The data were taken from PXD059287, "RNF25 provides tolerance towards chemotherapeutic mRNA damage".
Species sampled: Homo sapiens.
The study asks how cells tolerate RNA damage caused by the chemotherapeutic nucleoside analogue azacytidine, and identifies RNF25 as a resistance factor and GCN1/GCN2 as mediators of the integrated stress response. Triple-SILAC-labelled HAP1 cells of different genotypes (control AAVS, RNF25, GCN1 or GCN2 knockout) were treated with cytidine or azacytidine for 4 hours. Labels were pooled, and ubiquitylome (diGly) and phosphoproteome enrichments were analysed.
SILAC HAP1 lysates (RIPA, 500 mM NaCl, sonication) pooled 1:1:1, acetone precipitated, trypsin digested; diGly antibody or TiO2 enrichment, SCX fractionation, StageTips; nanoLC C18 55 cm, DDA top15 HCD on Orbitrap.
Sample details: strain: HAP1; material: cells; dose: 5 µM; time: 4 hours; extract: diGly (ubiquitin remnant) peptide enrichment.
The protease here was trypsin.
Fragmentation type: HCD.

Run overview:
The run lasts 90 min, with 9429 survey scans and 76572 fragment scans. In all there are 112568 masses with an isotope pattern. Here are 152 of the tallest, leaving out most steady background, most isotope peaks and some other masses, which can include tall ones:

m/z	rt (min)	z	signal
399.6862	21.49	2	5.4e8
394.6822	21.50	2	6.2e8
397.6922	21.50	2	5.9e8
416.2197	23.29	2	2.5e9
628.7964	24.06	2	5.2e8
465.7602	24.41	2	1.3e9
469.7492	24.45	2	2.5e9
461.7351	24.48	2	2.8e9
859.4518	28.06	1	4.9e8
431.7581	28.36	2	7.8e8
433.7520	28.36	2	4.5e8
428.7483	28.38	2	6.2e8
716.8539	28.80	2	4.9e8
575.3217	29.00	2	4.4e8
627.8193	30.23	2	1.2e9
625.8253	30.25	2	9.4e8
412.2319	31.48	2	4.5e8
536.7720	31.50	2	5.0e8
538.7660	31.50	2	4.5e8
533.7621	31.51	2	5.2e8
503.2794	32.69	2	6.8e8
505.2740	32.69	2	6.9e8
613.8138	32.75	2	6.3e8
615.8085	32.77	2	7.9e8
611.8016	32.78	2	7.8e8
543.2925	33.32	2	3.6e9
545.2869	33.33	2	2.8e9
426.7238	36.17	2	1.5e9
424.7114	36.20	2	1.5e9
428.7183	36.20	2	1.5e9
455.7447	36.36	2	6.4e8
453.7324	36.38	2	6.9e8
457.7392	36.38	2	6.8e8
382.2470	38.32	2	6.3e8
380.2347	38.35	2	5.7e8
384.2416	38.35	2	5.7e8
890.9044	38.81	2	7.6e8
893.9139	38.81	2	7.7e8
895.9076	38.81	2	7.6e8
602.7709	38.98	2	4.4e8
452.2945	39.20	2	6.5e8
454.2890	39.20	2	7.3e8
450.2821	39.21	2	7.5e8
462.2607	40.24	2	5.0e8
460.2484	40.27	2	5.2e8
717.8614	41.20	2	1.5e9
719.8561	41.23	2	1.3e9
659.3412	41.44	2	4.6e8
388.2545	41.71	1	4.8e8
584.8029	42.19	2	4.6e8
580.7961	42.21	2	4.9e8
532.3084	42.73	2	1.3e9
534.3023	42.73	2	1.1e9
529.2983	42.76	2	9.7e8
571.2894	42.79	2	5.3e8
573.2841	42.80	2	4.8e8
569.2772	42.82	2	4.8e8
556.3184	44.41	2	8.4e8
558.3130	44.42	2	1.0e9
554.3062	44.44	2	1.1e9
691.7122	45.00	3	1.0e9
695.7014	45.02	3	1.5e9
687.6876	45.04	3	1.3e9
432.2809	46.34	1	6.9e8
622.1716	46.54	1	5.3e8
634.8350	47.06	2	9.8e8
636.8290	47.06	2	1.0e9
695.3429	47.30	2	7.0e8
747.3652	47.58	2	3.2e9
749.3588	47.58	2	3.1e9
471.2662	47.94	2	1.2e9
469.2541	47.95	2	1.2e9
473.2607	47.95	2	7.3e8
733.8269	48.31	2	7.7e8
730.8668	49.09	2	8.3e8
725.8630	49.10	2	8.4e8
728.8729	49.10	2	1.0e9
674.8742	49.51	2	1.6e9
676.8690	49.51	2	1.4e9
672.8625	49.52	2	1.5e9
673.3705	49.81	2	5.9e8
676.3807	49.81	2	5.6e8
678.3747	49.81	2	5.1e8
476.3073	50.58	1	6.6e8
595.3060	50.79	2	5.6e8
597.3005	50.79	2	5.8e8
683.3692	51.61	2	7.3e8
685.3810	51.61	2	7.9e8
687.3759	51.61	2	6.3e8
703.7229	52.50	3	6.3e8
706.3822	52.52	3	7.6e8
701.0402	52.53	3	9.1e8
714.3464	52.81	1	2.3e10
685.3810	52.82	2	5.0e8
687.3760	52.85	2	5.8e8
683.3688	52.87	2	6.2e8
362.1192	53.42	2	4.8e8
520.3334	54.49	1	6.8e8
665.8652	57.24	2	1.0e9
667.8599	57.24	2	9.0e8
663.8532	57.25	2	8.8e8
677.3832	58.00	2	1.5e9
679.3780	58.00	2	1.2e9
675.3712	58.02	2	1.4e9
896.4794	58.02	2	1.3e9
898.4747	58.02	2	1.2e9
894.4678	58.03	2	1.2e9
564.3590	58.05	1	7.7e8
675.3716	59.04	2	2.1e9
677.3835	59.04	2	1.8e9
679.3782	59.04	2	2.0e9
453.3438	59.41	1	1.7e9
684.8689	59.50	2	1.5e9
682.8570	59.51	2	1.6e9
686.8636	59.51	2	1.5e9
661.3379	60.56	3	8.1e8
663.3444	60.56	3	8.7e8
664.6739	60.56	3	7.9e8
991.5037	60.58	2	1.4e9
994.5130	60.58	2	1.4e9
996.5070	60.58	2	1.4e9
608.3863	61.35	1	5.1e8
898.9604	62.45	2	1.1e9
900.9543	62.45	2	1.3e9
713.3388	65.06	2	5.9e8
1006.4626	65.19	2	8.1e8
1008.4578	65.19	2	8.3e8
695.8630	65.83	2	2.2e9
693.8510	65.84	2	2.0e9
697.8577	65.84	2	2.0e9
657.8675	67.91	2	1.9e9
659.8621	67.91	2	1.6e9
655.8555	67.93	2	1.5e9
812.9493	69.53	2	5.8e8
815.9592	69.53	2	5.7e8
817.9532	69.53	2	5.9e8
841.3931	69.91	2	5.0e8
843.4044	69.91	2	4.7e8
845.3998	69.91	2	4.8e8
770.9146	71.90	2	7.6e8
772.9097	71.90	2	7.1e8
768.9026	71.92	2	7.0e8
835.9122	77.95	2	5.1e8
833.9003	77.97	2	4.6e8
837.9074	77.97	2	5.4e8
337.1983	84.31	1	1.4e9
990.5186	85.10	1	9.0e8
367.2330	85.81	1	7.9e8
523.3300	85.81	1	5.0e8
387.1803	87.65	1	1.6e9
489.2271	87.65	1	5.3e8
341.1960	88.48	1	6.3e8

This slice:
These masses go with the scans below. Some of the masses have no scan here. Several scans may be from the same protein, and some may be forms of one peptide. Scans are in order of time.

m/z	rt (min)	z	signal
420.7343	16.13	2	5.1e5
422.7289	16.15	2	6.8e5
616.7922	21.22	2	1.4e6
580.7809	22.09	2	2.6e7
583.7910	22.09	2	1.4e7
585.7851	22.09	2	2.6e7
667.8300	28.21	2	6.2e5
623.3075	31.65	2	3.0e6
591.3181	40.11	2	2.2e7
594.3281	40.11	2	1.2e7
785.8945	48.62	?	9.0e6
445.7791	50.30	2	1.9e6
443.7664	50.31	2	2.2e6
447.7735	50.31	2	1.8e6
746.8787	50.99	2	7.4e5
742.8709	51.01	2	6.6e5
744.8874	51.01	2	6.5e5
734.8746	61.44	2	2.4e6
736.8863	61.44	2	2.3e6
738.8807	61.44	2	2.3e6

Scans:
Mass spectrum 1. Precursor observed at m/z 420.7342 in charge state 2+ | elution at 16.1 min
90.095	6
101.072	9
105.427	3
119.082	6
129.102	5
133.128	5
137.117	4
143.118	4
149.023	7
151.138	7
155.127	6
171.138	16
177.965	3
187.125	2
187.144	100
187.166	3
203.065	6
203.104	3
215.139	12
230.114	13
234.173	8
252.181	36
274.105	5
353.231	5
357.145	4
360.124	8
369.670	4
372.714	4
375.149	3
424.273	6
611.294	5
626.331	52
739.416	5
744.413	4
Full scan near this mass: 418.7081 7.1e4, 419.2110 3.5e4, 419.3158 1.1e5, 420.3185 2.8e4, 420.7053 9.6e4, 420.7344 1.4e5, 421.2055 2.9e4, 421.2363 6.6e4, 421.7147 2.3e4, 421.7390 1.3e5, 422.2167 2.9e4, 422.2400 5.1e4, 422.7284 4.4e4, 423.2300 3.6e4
Suggested sequence: TLSDATTK(+4.03)
Estimated confidence: confident
From: CYFIP-related Rac1 interactor B (CYRIB, Q9NUQ9)
Annotated peaks: y(1) (151.138), y(3) (353.231), y(4) (424.273), y(6) (626.331), y(7) (739.416), b(2) (215.139), y(1)-18 (133.128), y(2)-18 (234.173), a(2) (187.144), int SD (203.065), int TT (203.104), int SDA (274.105), int SDAT (375.149)

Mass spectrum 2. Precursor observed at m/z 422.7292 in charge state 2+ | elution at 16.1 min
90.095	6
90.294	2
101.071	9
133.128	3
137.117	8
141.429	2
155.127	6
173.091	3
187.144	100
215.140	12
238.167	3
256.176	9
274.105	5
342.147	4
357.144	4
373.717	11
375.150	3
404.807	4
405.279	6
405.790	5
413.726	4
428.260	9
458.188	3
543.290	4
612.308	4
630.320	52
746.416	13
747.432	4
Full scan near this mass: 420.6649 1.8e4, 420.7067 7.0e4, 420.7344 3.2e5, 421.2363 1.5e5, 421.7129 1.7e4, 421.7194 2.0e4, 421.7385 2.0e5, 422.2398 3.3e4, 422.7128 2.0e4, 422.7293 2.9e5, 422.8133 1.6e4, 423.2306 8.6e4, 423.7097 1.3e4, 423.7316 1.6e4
Relative to scan 1, the neutral mass is about 3.99 Da heavier. Recurring here: scan 1's b(2). Moved by the same mass: that scan's y(1) to 155.127, y(4) to 428.260, y(6) to 630.320.
Suggested sequence: TLSDATTK(+8.01)
Estimated confidence: confident
From: CYFIP-related Rac1 interactor B (CYRIB, Q9NUQ9)
Annotated peaks: y(1) (155.127), y(2) (256.176), y(4) (428.260), y(5) (543.290), y(6) (630.320), b(2) (215.140), y(1)-18 (137.117), y(2)-18 (238.167), y(6)-18 (612.308), a(2) (187.144), parent-18(2+) (413.726), int AT (173.091), int SDA (274.105), int SDAT (375.150)

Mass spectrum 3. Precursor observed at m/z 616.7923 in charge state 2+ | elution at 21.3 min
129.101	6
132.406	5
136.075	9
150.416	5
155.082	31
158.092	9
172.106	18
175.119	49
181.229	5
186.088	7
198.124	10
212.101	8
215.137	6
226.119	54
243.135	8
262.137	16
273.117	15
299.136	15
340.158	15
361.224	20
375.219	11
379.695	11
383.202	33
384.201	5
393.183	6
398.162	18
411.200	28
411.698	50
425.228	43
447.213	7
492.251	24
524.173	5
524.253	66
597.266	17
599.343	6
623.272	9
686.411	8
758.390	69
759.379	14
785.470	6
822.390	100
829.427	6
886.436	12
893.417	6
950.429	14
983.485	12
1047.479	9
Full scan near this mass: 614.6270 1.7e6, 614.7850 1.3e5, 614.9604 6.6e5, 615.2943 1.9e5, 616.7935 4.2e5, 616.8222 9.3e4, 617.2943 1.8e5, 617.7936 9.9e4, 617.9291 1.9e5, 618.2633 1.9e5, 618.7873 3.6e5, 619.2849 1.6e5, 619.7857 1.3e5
Suggested sequence: no reliable match

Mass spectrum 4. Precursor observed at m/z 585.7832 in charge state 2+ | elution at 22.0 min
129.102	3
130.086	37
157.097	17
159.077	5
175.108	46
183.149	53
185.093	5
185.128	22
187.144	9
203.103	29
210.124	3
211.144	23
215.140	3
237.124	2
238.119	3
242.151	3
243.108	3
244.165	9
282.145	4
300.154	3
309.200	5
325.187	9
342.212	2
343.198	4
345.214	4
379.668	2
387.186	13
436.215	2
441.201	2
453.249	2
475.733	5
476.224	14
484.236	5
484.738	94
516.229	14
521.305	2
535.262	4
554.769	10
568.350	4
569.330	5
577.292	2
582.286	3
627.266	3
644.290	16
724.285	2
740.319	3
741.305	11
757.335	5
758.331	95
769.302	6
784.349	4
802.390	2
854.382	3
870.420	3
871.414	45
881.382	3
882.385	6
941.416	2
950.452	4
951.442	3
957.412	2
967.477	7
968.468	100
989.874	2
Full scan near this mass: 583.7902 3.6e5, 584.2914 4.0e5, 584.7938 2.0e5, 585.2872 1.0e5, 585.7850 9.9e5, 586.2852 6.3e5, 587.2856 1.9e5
Suggested sequence: TTPLNQESDR(+10.01)
Estimated confidence: confident
From: Exportin-7 (XPO7, Q9UIA9)
Annotated peaks: y(1) (185.128), y(3) (387.186), y(4) (516.229), y(5) (644.290), y(6) (758.331), y(6)(2+) (379.668), y(7)(2+) (436.215), y(8) (968.468), y(8)(2+) (484.738), y(9)(2+) (535.262), b(2) (203.103), b(3) (300.154), b(8) (871.414), y(5)-17 (627.266), y(6)-18 (740.319), y(6)-17 (741.305), y(8)-18 (950.452), y(8)-17 (951.442), y(8)-18(2+) (475.733), y(8)-17(2+) (476.224), b(2)-18 (185.093), b(3)-18 (282.145), b(8)-17 (854.382), a(2) (175.108), int PL-28 (183.149), int PL (211.144), int NQ (243.108), int PLN (325.187), int PLNQ (453.249), int PLNQE (582.286)

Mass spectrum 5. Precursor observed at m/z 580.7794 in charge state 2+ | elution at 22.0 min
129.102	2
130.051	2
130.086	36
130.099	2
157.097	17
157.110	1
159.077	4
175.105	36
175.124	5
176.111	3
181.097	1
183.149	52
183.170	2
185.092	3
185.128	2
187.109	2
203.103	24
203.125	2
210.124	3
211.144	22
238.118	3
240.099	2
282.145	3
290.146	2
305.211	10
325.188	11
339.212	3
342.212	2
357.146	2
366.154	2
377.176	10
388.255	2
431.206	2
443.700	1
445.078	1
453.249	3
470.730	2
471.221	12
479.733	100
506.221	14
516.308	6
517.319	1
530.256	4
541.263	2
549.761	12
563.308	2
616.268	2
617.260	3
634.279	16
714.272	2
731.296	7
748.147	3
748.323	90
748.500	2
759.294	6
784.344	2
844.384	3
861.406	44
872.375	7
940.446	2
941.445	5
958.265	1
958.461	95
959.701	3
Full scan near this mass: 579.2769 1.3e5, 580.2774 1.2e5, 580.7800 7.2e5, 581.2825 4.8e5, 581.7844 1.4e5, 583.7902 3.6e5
Against scan 4, this peptide measures about 10.01 Da lighter. Recurring here: that scan's b(2). Shifted by that mass, divided by the ion's charge: scan 4's y(3) to 377.176, y(4) to 506.221, y(5) to 634.279, y(6) to 748.323, y(7)(2+) to 431.206.
Suggested sequence: TTPLNQESDR
Estimated confidence: confident
From: Exportin-7 (XPO7, Q9UIA9)
Annotated peaks: y(2) (290.146), y(3) (377.176), y(4) (506.221), y(5) (634.279), y(6) (748.323), y(7) (861.406), y(7)(2+) (431.206), y(8) (958.461), y(8)(2+) (479.733), y(9)(2+) (530.256), b(2) (203.103), y(1)-18 (157.110), y(5)-18 (616.268), y(6)-17 (731.296), y(6)-17(2+) (366.154), y(7)-17 (844.384), y(8)-18 (940.446), y(8)-18(2+) (470.730), y(8)-17(2+) (471.221), b(2)-18 (185.092), b(3)-18 (282.145), a(2) (175.105), int PL-28 (183.149), int PL (211.144), int PLN (325.188), int PLNQ (453.249)

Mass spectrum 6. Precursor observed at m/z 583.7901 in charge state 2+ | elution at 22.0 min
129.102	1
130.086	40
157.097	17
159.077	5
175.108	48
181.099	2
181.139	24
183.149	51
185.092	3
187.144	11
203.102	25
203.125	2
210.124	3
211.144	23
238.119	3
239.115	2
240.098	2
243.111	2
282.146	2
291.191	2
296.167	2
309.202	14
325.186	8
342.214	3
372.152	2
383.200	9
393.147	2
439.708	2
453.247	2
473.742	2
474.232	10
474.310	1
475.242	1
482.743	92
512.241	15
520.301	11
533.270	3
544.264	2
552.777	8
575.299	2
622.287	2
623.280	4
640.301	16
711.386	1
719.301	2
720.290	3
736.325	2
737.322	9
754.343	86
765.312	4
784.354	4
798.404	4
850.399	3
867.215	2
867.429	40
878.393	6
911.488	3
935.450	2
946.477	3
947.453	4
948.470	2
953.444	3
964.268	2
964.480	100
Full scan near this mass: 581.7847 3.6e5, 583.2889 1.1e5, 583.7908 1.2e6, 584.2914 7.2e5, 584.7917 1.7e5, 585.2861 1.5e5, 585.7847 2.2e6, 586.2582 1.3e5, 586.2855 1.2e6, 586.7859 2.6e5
Compared with scan 5, this peptide measures about 6.02 Da heavier. Shared peaks include that scan's b(2). Shifted by that mass: scan 5's y(2) to 296.167, y(3) to 383.200, y(4) to 512.241, y(5) to 640.301, y(6) to 754.343.
Suggested sequence: TTPLNQESDR(+6.02)
Estimated confidence: confident
From: Exportin-7 (XPO7, Q9UIA9)
Annotated peaks: y(1) (181.139), y(2) (296.167), y(3) (383.200), y(4) (512.241), y(5) (640.301), y(6) (754.343), y(7) (867.429), y(8) (964.480), y(8)(2+) (482.743), y(9)(2+) (533.270), b(2) (203.102), y(5)-18 (622.287), y(5)-17 (623.280), y(6)-17 (737.322), y(7)-17 (850.399), y(8)-18 (946.477), y(8)-17 (947.453), y(8)-18(2+) (473.742), y(8)-17(2+) (474.232), b(2)-18 (185.092), b(3)-18 (282.146), a(2) (175.108), int PL-28 (183.149), int PL (211.144), int NQ (243.111), int PLN (325.186), int NQE (372.152), int PLNQ (453.247)

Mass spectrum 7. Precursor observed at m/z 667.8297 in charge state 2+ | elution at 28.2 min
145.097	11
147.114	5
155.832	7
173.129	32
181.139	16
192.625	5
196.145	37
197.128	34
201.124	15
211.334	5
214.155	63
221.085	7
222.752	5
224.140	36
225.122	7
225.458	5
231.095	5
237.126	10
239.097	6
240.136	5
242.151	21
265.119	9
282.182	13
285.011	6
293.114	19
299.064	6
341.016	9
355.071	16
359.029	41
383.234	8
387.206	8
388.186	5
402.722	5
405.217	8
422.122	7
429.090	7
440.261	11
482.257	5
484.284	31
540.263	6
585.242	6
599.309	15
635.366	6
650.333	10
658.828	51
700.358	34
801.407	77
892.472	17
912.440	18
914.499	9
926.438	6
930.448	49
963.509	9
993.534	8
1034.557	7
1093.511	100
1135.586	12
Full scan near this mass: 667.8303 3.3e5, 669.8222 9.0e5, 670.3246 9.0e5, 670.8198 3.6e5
Suggested sequence: QLYETTDTTTR(+6.02)
Estimated confidence: confident
From: Exportin-7 (XPO7, Q9UIA9)
Annotated peaks: y(1) (181.139), y(3) (383.234), y(4) (484.284), y(5) (599.309), y(6) (700.358), y(7) (801.407), y(8) (930.448), y(9) (1093.511), b(2) (242.151), b(3) (405.217), y(8)-18 (912.440), b(2)-18 (224.140), b(2)-17 (225.122), b(3)-18 (387.206), b(3)-17 (388.186), a(2) (214.155), parent-18(2+) (658.828), int YE-28 (265.119), int YE (293.114)

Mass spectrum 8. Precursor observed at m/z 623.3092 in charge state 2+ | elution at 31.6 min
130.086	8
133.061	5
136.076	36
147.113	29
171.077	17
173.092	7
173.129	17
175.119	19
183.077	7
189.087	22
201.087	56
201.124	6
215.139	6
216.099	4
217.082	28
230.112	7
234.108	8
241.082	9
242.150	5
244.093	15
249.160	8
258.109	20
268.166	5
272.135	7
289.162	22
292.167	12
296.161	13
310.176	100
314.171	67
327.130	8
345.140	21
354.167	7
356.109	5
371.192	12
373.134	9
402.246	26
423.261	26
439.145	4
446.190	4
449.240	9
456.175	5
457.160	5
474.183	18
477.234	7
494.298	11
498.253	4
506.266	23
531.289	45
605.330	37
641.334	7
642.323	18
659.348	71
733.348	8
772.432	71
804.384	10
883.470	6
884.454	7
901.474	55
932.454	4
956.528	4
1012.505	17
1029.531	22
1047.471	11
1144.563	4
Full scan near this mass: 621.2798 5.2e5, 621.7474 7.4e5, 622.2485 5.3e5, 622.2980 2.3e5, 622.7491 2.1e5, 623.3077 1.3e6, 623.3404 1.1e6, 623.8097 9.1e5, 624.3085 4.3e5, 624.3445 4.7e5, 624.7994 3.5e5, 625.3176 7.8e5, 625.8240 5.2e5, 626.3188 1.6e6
Suggested sequence: unidentified

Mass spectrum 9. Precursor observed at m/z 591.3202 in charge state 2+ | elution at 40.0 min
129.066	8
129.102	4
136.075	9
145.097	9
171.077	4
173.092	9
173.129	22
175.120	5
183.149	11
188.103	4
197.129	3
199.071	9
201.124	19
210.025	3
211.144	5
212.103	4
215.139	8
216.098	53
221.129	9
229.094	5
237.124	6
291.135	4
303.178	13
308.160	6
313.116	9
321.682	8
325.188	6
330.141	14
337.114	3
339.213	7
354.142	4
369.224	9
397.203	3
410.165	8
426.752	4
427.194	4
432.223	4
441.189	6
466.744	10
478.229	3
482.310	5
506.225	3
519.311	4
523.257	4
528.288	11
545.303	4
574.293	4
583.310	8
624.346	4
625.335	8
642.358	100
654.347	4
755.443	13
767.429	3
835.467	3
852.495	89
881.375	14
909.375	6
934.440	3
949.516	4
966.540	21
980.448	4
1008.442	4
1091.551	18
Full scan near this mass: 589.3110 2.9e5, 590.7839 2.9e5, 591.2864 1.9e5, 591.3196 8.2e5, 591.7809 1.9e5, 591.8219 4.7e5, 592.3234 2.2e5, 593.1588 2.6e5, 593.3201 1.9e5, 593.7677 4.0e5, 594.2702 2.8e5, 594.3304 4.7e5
Suggested sequence: TNNPLPLEQR
Estimated confidence: confident
From: Exportin-7 (XPO7, Q9UIA9)
Annotated peaks: y(1) (175.120), y(2) (303.178), y(3) (432.223), y(4) (545.303), y(5) (642.358), y(5)(2+) (321.682), y(6) (755.443), y(7) (852.495), y(7)(2+) (426.752), y(8) (966.540), b(2) (216.098), b(3) (330.141), b(4) (427.194), y(5)-18 (624.346), y(5)-17 (625.335), y(6)-18(2+) (369.224), y(7)-17 (835.467), y(8)-17 (949.516), b(2)-17 (199.071), b(3)-17 (313.116), b(4)-17 (410.165), b(5)-17 (523.257), a(2) (188.103), int PL-28 (183.149), int PL (211.144), int NP (212.103), int NN (229.094), int NPL (325.188)

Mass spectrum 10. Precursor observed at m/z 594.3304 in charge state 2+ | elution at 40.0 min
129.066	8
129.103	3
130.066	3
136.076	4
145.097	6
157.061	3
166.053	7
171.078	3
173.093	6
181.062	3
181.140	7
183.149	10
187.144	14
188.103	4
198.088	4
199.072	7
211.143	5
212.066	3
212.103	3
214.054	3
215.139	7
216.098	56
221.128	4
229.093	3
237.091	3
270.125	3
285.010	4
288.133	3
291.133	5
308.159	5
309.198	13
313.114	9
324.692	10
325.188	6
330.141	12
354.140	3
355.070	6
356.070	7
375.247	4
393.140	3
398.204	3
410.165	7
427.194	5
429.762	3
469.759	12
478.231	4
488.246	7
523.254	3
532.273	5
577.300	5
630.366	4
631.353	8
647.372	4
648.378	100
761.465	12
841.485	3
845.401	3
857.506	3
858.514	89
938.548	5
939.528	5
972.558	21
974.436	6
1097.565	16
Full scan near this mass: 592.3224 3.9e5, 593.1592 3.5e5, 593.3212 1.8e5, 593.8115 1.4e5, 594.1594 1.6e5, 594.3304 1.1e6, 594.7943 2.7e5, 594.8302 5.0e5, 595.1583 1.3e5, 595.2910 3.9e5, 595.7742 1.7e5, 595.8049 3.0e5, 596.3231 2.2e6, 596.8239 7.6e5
Relative to scan 9, this peptide measures about 6.02 Da heavier. Recurring here: scan 9's b(2), b(3) and b(4). Moved by the same mass, divided by the ion's charge: that scan's y(1) to 181.140, y(2) to 309.198, y(5) to 648.378, y(5)(2+) to 324.692, y(6) to 761.465.
Suggested sequence: TNNPLPLEQR(+6.02)
Estimated confidence: confident
From: Exportin-7 (XPO7, Q9UIA9)
Annotated peaks: y(1) (181.140), y(2) (309.198), y(5) (648.378), y(5)(2+) (324.692), y(6) (761.465), y(7) (858.514), y(7)(2+) (429.762), y(8) (972.558), b(2) (216.098), b(3) (330.141), b(4) (427.194), y(5)-18 (630.366), y(5)-17 (631.353), y(7)-17 (841.485), b(2)-18 (198.088), b(2)-17 (199.072), b(3)-17 (313.114), b(4)-17 (410.165), b(5)-17 (523.254), a(2) (188.103), int PL-28 (183.149), int PL (211.143), int NP (212.103), int NN (229.093), int NPL (325.188)

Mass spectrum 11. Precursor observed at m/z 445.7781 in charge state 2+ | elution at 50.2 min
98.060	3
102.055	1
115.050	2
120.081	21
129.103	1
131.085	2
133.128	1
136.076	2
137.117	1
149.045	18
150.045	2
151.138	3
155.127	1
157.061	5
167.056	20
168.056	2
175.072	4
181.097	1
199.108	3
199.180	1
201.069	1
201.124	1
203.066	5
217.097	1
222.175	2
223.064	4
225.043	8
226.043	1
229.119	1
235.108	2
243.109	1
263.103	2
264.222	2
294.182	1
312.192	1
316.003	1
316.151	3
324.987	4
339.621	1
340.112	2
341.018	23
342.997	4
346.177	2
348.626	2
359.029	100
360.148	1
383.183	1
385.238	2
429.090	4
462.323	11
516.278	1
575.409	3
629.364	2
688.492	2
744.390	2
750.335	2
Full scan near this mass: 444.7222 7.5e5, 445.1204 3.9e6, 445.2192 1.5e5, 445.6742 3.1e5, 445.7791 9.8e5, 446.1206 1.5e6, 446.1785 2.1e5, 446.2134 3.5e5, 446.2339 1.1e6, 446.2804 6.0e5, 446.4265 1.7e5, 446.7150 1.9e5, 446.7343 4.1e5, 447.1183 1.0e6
Suggested sequence: SDLIPTIK(+4.03)
Estimated confidence: likely
From: DNA replication complex GINS protein PSF1 (GINS1, Q14691), if the peptide is right
Annotated peaks: y(1) (151.138), y(2) (264.222), y(4) (462.323), y(5) (575.409), y(6) (688.492), b(2) (203.066), b(3) (316.151), y(1)-18 (133.128), a(2) (175.072)

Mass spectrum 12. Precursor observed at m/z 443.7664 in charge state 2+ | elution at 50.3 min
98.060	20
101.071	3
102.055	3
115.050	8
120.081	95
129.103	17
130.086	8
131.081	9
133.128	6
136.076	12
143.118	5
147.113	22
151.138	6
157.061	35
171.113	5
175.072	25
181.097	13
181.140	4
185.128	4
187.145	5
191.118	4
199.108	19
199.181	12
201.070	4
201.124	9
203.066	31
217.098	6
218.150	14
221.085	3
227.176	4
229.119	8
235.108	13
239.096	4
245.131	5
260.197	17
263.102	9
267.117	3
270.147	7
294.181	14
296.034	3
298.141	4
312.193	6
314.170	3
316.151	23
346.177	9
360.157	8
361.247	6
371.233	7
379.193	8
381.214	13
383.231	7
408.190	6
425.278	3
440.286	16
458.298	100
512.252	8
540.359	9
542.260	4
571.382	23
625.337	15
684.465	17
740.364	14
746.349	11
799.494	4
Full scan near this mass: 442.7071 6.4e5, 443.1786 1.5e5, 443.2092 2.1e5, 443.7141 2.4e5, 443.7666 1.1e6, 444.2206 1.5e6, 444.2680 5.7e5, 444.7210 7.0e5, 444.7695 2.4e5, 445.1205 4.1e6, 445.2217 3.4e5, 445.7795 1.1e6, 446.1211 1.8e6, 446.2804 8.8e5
Suggested sequence: SDLIPTIK
Estimated confidence: confident
From: DNA replication complex GINS protein PSF1 (GINS1, Q14691)
Annotated peaks: y(1) (147.113), y(2) (260.197), y(3) (361.247), y(4) (458.298), y(5) (571.382), y(6) (684.465), y(7) (799.494), b(2) (203.066), b(3) (316.151), y(1)-18 (129.103), y(1)-17 (130.086), y(4)-18 (440.286), b(3)-18 (298.141), a(2) (175.072), int IPT-18 (294.181), int IPT (312.193), int LIPT (425.278)

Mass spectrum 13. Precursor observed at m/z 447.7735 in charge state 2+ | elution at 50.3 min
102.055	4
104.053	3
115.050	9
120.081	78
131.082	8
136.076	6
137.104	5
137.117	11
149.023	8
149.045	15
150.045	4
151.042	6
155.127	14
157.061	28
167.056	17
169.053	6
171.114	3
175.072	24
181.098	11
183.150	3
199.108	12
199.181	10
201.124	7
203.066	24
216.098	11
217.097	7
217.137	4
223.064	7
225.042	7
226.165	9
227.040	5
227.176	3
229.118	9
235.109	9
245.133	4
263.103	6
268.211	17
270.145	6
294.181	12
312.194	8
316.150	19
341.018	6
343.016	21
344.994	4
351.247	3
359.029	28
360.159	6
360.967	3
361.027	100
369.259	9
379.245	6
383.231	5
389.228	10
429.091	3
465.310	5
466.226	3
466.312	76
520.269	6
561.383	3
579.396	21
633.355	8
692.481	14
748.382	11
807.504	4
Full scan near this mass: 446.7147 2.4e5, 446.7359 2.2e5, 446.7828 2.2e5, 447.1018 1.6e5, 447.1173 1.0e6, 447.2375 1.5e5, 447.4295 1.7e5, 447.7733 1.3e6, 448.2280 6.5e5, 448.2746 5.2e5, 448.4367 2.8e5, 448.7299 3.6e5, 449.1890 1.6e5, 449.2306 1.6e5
Against scan 12, this peptide measures about 8.01 Da heavier. Shared peaks include that scan's b(2) and b(3). Moved by the same mass: that scan's y(1) to 155.127, y(2) to 268.211, y(3) to 369.259, y(4) to 466.312, y(5) to 579.396.
Suggested sequence: SDLIPTIK(+8.01)
Estimated confidence: confident
From: DNA replication complex GINS protein PSF1 (GINS1, Q14691)
Annotated peaks: y(1) (155.127), y(2) (268.211), y(3) (369.259), y(4) (466.312), y(5) (579.396), y(6) (692.481), y(7) (807.504), b(2) (203.066), b(3) (316.150), y(1)-18 (137.117), y(3)-18 (351.247), y(5)-18 (561.383), a(2) (175.072), int IPT-18 (294.181), int IPT (312.194)

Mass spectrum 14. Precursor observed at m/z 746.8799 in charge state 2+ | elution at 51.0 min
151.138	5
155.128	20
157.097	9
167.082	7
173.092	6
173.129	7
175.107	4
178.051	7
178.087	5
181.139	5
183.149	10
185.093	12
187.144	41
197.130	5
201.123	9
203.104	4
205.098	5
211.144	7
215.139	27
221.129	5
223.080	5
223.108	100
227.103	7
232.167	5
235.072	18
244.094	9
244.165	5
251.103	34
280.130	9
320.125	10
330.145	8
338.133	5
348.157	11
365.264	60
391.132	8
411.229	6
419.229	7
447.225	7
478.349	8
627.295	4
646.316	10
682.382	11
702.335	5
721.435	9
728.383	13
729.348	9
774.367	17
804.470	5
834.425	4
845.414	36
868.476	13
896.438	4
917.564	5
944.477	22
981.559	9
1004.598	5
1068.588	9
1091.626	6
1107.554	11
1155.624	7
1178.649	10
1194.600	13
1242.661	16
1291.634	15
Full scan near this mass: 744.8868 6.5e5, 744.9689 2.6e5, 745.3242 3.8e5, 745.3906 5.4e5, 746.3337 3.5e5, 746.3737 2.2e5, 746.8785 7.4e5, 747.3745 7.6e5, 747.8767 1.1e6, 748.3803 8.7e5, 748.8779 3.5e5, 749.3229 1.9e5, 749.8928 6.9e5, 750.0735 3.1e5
Suggested sequence: SYSSSLM(+15.99)DQIPIK(+8.01)
Estimated confidence: confident
From: Integrator complex subunit 2 (INTS2, Q9H0H0)
Annotated peaks: y(1) (155.128), y(3) (365.264), y(4) (478.349), y(6) (721.435), y(7) (868.476), y(8) (981.559), y(9) (1068.588), y(10) (1155.624), y(11) (1242.661), b(2) (251.103), b(3) (338.133), y(7)-64 (804.470), y(10)-64 (1091.626), y(11)-64 (1178.649), b(3)-18 (320.125), a(2) (223.108), int SLM(+15.99) (348.157), int M(+15.99)DQ (391.132)

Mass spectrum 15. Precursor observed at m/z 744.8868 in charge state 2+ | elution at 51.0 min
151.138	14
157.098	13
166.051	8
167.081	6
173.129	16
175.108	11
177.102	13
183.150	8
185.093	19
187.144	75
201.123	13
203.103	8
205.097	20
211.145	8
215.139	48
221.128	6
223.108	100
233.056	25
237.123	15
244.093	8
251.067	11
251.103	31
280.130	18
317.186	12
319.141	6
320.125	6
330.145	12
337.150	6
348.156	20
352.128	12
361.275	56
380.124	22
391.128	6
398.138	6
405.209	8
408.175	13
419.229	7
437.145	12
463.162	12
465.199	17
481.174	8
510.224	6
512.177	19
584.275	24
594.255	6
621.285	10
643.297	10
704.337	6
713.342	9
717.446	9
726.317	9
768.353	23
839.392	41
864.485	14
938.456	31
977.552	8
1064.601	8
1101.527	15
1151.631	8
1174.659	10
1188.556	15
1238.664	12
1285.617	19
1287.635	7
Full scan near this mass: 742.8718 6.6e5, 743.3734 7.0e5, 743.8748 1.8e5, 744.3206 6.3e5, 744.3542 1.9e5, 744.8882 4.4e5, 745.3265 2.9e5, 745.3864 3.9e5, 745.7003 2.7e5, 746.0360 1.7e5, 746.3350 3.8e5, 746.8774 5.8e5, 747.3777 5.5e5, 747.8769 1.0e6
Against scan 14, the neutral mass is about 3.99 Da lighter. Recurring here: that scan's b(2). Moved by the same mass: that scan's y(1) to 151.138, y(3) to 361.275, y(6) to 717.446, y(7) to 864.485, y(9) to 1064.601.
Suggested sequence: SYSSSLM(+15.99)DQIPIK(+4.03)
Estimated confidence: confident
From: Integrator complex subunit 2 (INTS2, Q9H0H0)
Annotated peaks: y(1) (151.138), y(3) (361.275), y(6) (717.446), y(7) (864.485), y(9) (1064.601), y(10) (1151.631), y(11) (1238.664), b(2) (251.103), y(11)-64 (1174.659), b(3)-18 (320.125), a(2) (223.108), int M(+15.99)DQ (391.128)

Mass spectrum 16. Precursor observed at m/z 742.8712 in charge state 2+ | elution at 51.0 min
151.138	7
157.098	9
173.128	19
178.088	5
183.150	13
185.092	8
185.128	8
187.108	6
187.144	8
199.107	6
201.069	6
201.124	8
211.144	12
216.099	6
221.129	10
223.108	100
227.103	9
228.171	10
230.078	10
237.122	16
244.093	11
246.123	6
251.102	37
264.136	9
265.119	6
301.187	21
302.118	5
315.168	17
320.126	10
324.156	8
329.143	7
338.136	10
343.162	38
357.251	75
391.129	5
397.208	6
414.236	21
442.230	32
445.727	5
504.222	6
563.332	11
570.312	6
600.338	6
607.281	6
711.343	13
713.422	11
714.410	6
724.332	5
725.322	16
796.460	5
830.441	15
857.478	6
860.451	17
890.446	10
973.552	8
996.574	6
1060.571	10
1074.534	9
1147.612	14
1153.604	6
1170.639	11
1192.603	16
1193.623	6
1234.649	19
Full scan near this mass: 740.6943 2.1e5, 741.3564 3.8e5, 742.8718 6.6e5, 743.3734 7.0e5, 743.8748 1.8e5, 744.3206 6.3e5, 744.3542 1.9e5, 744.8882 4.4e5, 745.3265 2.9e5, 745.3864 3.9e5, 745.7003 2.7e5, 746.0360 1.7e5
Compared with scan 15, the neutral mass is about 4.03 Da lighter. Recurring here: scan 15's b(2). Shifted by that mass: that scan's y(3) to 357.251, y(6) to 713.422, y(7) to 860.451, y(9) to 1060.571, y(10) to 1147.612.
Suggested sequence: SYSSSLM(+15.99)DQIPIK
Estimated confidence: confident
From: Integrator complex subunit 2 (INTS2, Q9H0H0)
Annotated peaks: y(3) (357.251), y(6) (713.422), y(7) (860.451), y(8) (973.552), y(9) (1060.571), y(10) (1147.612), y(11) (1234.649), b(2) (251.102), b(3) (338.136), y(7)-64 (796.460), y(9)-64 (996.574), y(11)-64 (1170.639), b(3)-18 (320.126), b(6)-18 (607.281), a(2) (223.108), int M(+15.99)DQ (391.129)

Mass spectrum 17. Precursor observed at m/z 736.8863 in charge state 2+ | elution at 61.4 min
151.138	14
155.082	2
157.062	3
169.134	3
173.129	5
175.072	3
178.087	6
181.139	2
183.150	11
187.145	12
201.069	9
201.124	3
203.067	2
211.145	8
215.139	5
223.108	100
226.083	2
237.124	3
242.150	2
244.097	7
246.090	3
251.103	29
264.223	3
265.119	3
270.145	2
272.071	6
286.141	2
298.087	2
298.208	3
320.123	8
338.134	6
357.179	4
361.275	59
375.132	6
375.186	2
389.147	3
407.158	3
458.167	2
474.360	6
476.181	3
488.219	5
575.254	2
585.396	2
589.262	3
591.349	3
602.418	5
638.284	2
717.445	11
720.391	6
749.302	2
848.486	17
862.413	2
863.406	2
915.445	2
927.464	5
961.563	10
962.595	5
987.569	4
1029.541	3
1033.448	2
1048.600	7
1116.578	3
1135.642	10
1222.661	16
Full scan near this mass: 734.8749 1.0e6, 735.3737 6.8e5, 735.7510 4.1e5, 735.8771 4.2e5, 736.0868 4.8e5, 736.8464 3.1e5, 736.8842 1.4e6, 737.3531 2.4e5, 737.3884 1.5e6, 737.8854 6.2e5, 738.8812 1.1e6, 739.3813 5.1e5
Compared with scan 15, the neutral mass is about 16.00 Da lighter. Recurring here: scan 15's b(2), y(1), y(3) and y(6). Shifted by that mass: that scan's y(7) to 848.486, y(9) to 1048.600, y(10) to 1135.642, y(11) to 1222.661.
Suggested sequence: SYSSSLMDQIPIK(+4.03)
Estimated confidence: confident
From: Integrator complex subunit 2 (INTS2, Q9H0H0)
Annotated peaks: y(1) (151.138), y(2) (264.223), y(3) (361.275), y(4) (474.360), y(5) (602.418), y(6) (717.445), y(7) (848.486), y(8) (961.563), y(9) (1048.600), y(10) (1135.642), y(11) (1222.661), b(2) (251.103), b(3) (338.134), y(5)-17 (585.396), b(3)-18 (320.123), b(4)-18 (407.158), a(2) (223.108), int SS-18 (157.062), int SL-28 (173.129), int SS (175.072), int IP-28 (183.150), int SL (201.124), int IP (211.145), int QI (242.150), int DQI (357.179), int MDQ (375.132), int SSSL (375.186), int LMDQ (488.219)

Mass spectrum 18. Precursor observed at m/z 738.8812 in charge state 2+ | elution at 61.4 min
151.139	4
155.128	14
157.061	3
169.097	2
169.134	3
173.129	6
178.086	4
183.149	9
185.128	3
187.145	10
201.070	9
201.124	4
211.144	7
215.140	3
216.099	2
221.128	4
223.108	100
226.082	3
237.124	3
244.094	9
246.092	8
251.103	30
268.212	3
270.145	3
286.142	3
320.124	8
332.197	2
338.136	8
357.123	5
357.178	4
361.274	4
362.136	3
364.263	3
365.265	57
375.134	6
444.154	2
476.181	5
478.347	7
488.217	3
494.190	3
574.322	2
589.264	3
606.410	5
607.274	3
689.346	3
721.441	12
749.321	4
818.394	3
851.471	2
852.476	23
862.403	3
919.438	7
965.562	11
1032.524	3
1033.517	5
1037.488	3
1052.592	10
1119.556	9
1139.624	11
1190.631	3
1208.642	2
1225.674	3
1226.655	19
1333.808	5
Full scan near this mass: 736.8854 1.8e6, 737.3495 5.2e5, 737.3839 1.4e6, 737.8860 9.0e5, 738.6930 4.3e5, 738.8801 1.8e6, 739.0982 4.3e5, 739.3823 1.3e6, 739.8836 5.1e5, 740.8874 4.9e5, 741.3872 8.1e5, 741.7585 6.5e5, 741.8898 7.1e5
Relative to scan 14, this peptide measures about 16.00 Da lighter. The peaks in common include scan 14's b(2), b(3), y(1), y(3), y(4) and y(6). Shifted by that mass: scan 14's y(7) to 852.476, y(8) to 965.562, y(9) to 1052.592, y(10) to 1139.624, y(11) to 1226.655.
Suggested sequence: SYSSSLMDQIPIK(+8.01)
Estimated confidence: confident
From: Integrator complex subunit 2 (INTS2, Q9H0H0)
Annotated peaks: y(1) (155.128), y(2) (268.212), y(3) (365.265), y(4) (478.347), y(5) (606.410), y(6) (721.441), y(7) (852.476), y(8) (965.562), y(9) (1052.592), y(10) (1139.624), y(11) (1226.655), b(2) (251.103), b(3) (338.136), y(11)-18 (1208.642), b(3)-18 (320.124), b(5)-18 (494.190), b(6)-18 (607.274), a(2) (223.108), int SL-28 (173.129), int IP-28 (183.149), int SL (201.124), int IP (211.144), int DQ-28 (216.099), int DQ (244.094), int DQI (357.178), int MDQ (375.134), int LMDQ (488.217)

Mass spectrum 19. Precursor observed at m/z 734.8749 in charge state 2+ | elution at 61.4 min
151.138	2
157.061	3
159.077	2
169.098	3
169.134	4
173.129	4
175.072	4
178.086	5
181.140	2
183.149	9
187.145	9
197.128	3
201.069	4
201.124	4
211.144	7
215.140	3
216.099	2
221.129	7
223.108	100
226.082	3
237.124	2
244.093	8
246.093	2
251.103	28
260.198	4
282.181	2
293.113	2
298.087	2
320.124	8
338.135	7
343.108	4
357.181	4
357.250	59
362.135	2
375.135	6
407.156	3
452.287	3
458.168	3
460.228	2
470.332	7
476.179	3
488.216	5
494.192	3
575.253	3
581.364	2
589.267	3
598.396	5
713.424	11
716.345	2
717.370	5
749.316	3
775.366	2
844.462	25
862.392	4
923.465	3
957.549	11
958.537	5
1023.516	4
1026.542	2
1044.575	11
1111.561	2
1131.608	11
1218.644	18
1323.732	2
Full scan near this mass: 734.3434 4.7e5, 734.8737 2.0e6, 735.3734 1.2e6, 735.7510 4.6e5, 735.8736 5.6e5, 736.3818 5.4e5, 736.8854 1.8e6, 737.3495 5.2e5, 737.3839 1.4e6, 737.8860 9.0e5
Against scan 17, the neutral mass is about 4.02 Da lighter. Recurring here: that scan's b(2) and b(3). Moved by the same mass: scan 17's y(2) to 260.198, y(3) to 357.250, y(4) to 470.332, y(5) to 598.396, y(6) to 713.424.
Suggested sequence: SYSSSLMDQIPIK
Estimated confidence: confident
From: Integrator complex subunit 2 (INTS2, Q9H0H0)
Annotated peaks: y(2) (260.198), y(3) (357.250), y(4) (470.332), y(5) (598.396), y(6) (713.424), y(7) (844.462), y(8) (957.549), y(9) (1044.575), y(10) (1131.608), y(11) (1218.644), b(2) (251.103), b(3) (338.135), y(5)-17 (581.364), b(3)-18 (320.124), b(4)-18 (407.156), b(5)-18 (494.192), a(2) (223.108), int SS-18 (157.061), int SL-28 (173.129), int SS (175.072), int IP-28 (183.149), int SL (201.124), int IP (211.144), int DQ-28 (216.099), int DQ (244.093), int MDQ (375.135), int QIPI (452.287), int LMDQ (488.216)

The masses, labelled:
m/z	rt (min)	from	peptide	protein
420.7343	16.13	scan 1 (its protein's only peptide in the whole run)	TLSDATTK(+4.03)	CYRIB (rests on one peptide)
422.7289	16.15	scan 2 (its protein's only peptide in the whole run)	TLSDATTK(+8.01)	CYRIB (rests on one peptide)
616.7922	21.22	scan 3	unknown	-
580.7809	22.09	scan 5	TTPLNQESDR	XPO7
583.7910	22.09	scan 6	TTPLNQESDR(+6.02)	XPO7
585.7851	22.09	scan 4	TTPLNQESDR(+10.01)	XPO7
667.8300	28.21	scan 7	QLYETTDTTTR(+6.02)	XPO7
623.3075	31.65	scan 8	unknown	-
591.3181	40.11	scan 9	TNNPLPLEQR	XPO7
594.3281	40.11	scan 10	TNNPLPLEQR(+6.02)	XPO7
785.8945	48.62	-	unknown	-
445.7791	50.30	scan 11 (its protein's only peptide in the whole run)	SDLIPTIK(+4.03) (uncertain)	GINS1, if the peptide is right (rests on one peptide)
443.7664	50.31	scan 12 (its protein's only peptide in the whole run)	SDLIPTIK	GINS1 (rests on one peptide)
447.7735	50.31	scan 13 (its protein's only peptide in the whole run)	SDLIPTIK(+8.01)	GINS1 (rests on one peptide)
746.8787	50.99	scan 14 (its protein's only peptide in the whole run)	SYSSSLM(+15.99)DQIPIK(+8.01)	INTS2 (rests on one peptide)
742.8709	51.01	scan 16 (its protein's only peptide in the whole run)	SYSSSLM(+15.99)DQIPIK	INTS2 (rests on one peptide)
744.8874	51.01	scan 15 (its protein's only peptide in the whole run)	SYSSSLM(+15.99)DQIPIK(+4.03)	INTS2 (rests on one peptide)
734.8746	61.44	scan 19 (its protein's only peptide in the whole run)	SYSSSLMDQIPIK	INTS2 (rests on one peptide)
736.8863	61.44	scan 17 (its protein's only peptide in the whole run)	SYSSSLMDQIPIK(+4.03)	INTS2 (rests on one peptide)
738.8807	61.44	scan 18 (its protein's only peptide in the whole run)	SYSSSLMDQIPIK(+8.01)	INTS2 (rests on one peptide)

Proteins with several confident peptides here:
- Scans 4, 5, 6, 7, 9 and 10: 3 peptides of Exportin-7 (XPO7, Q9UIA9). These scans cover residues 17-27, 74-83 and 958-967 of its 1087 residues.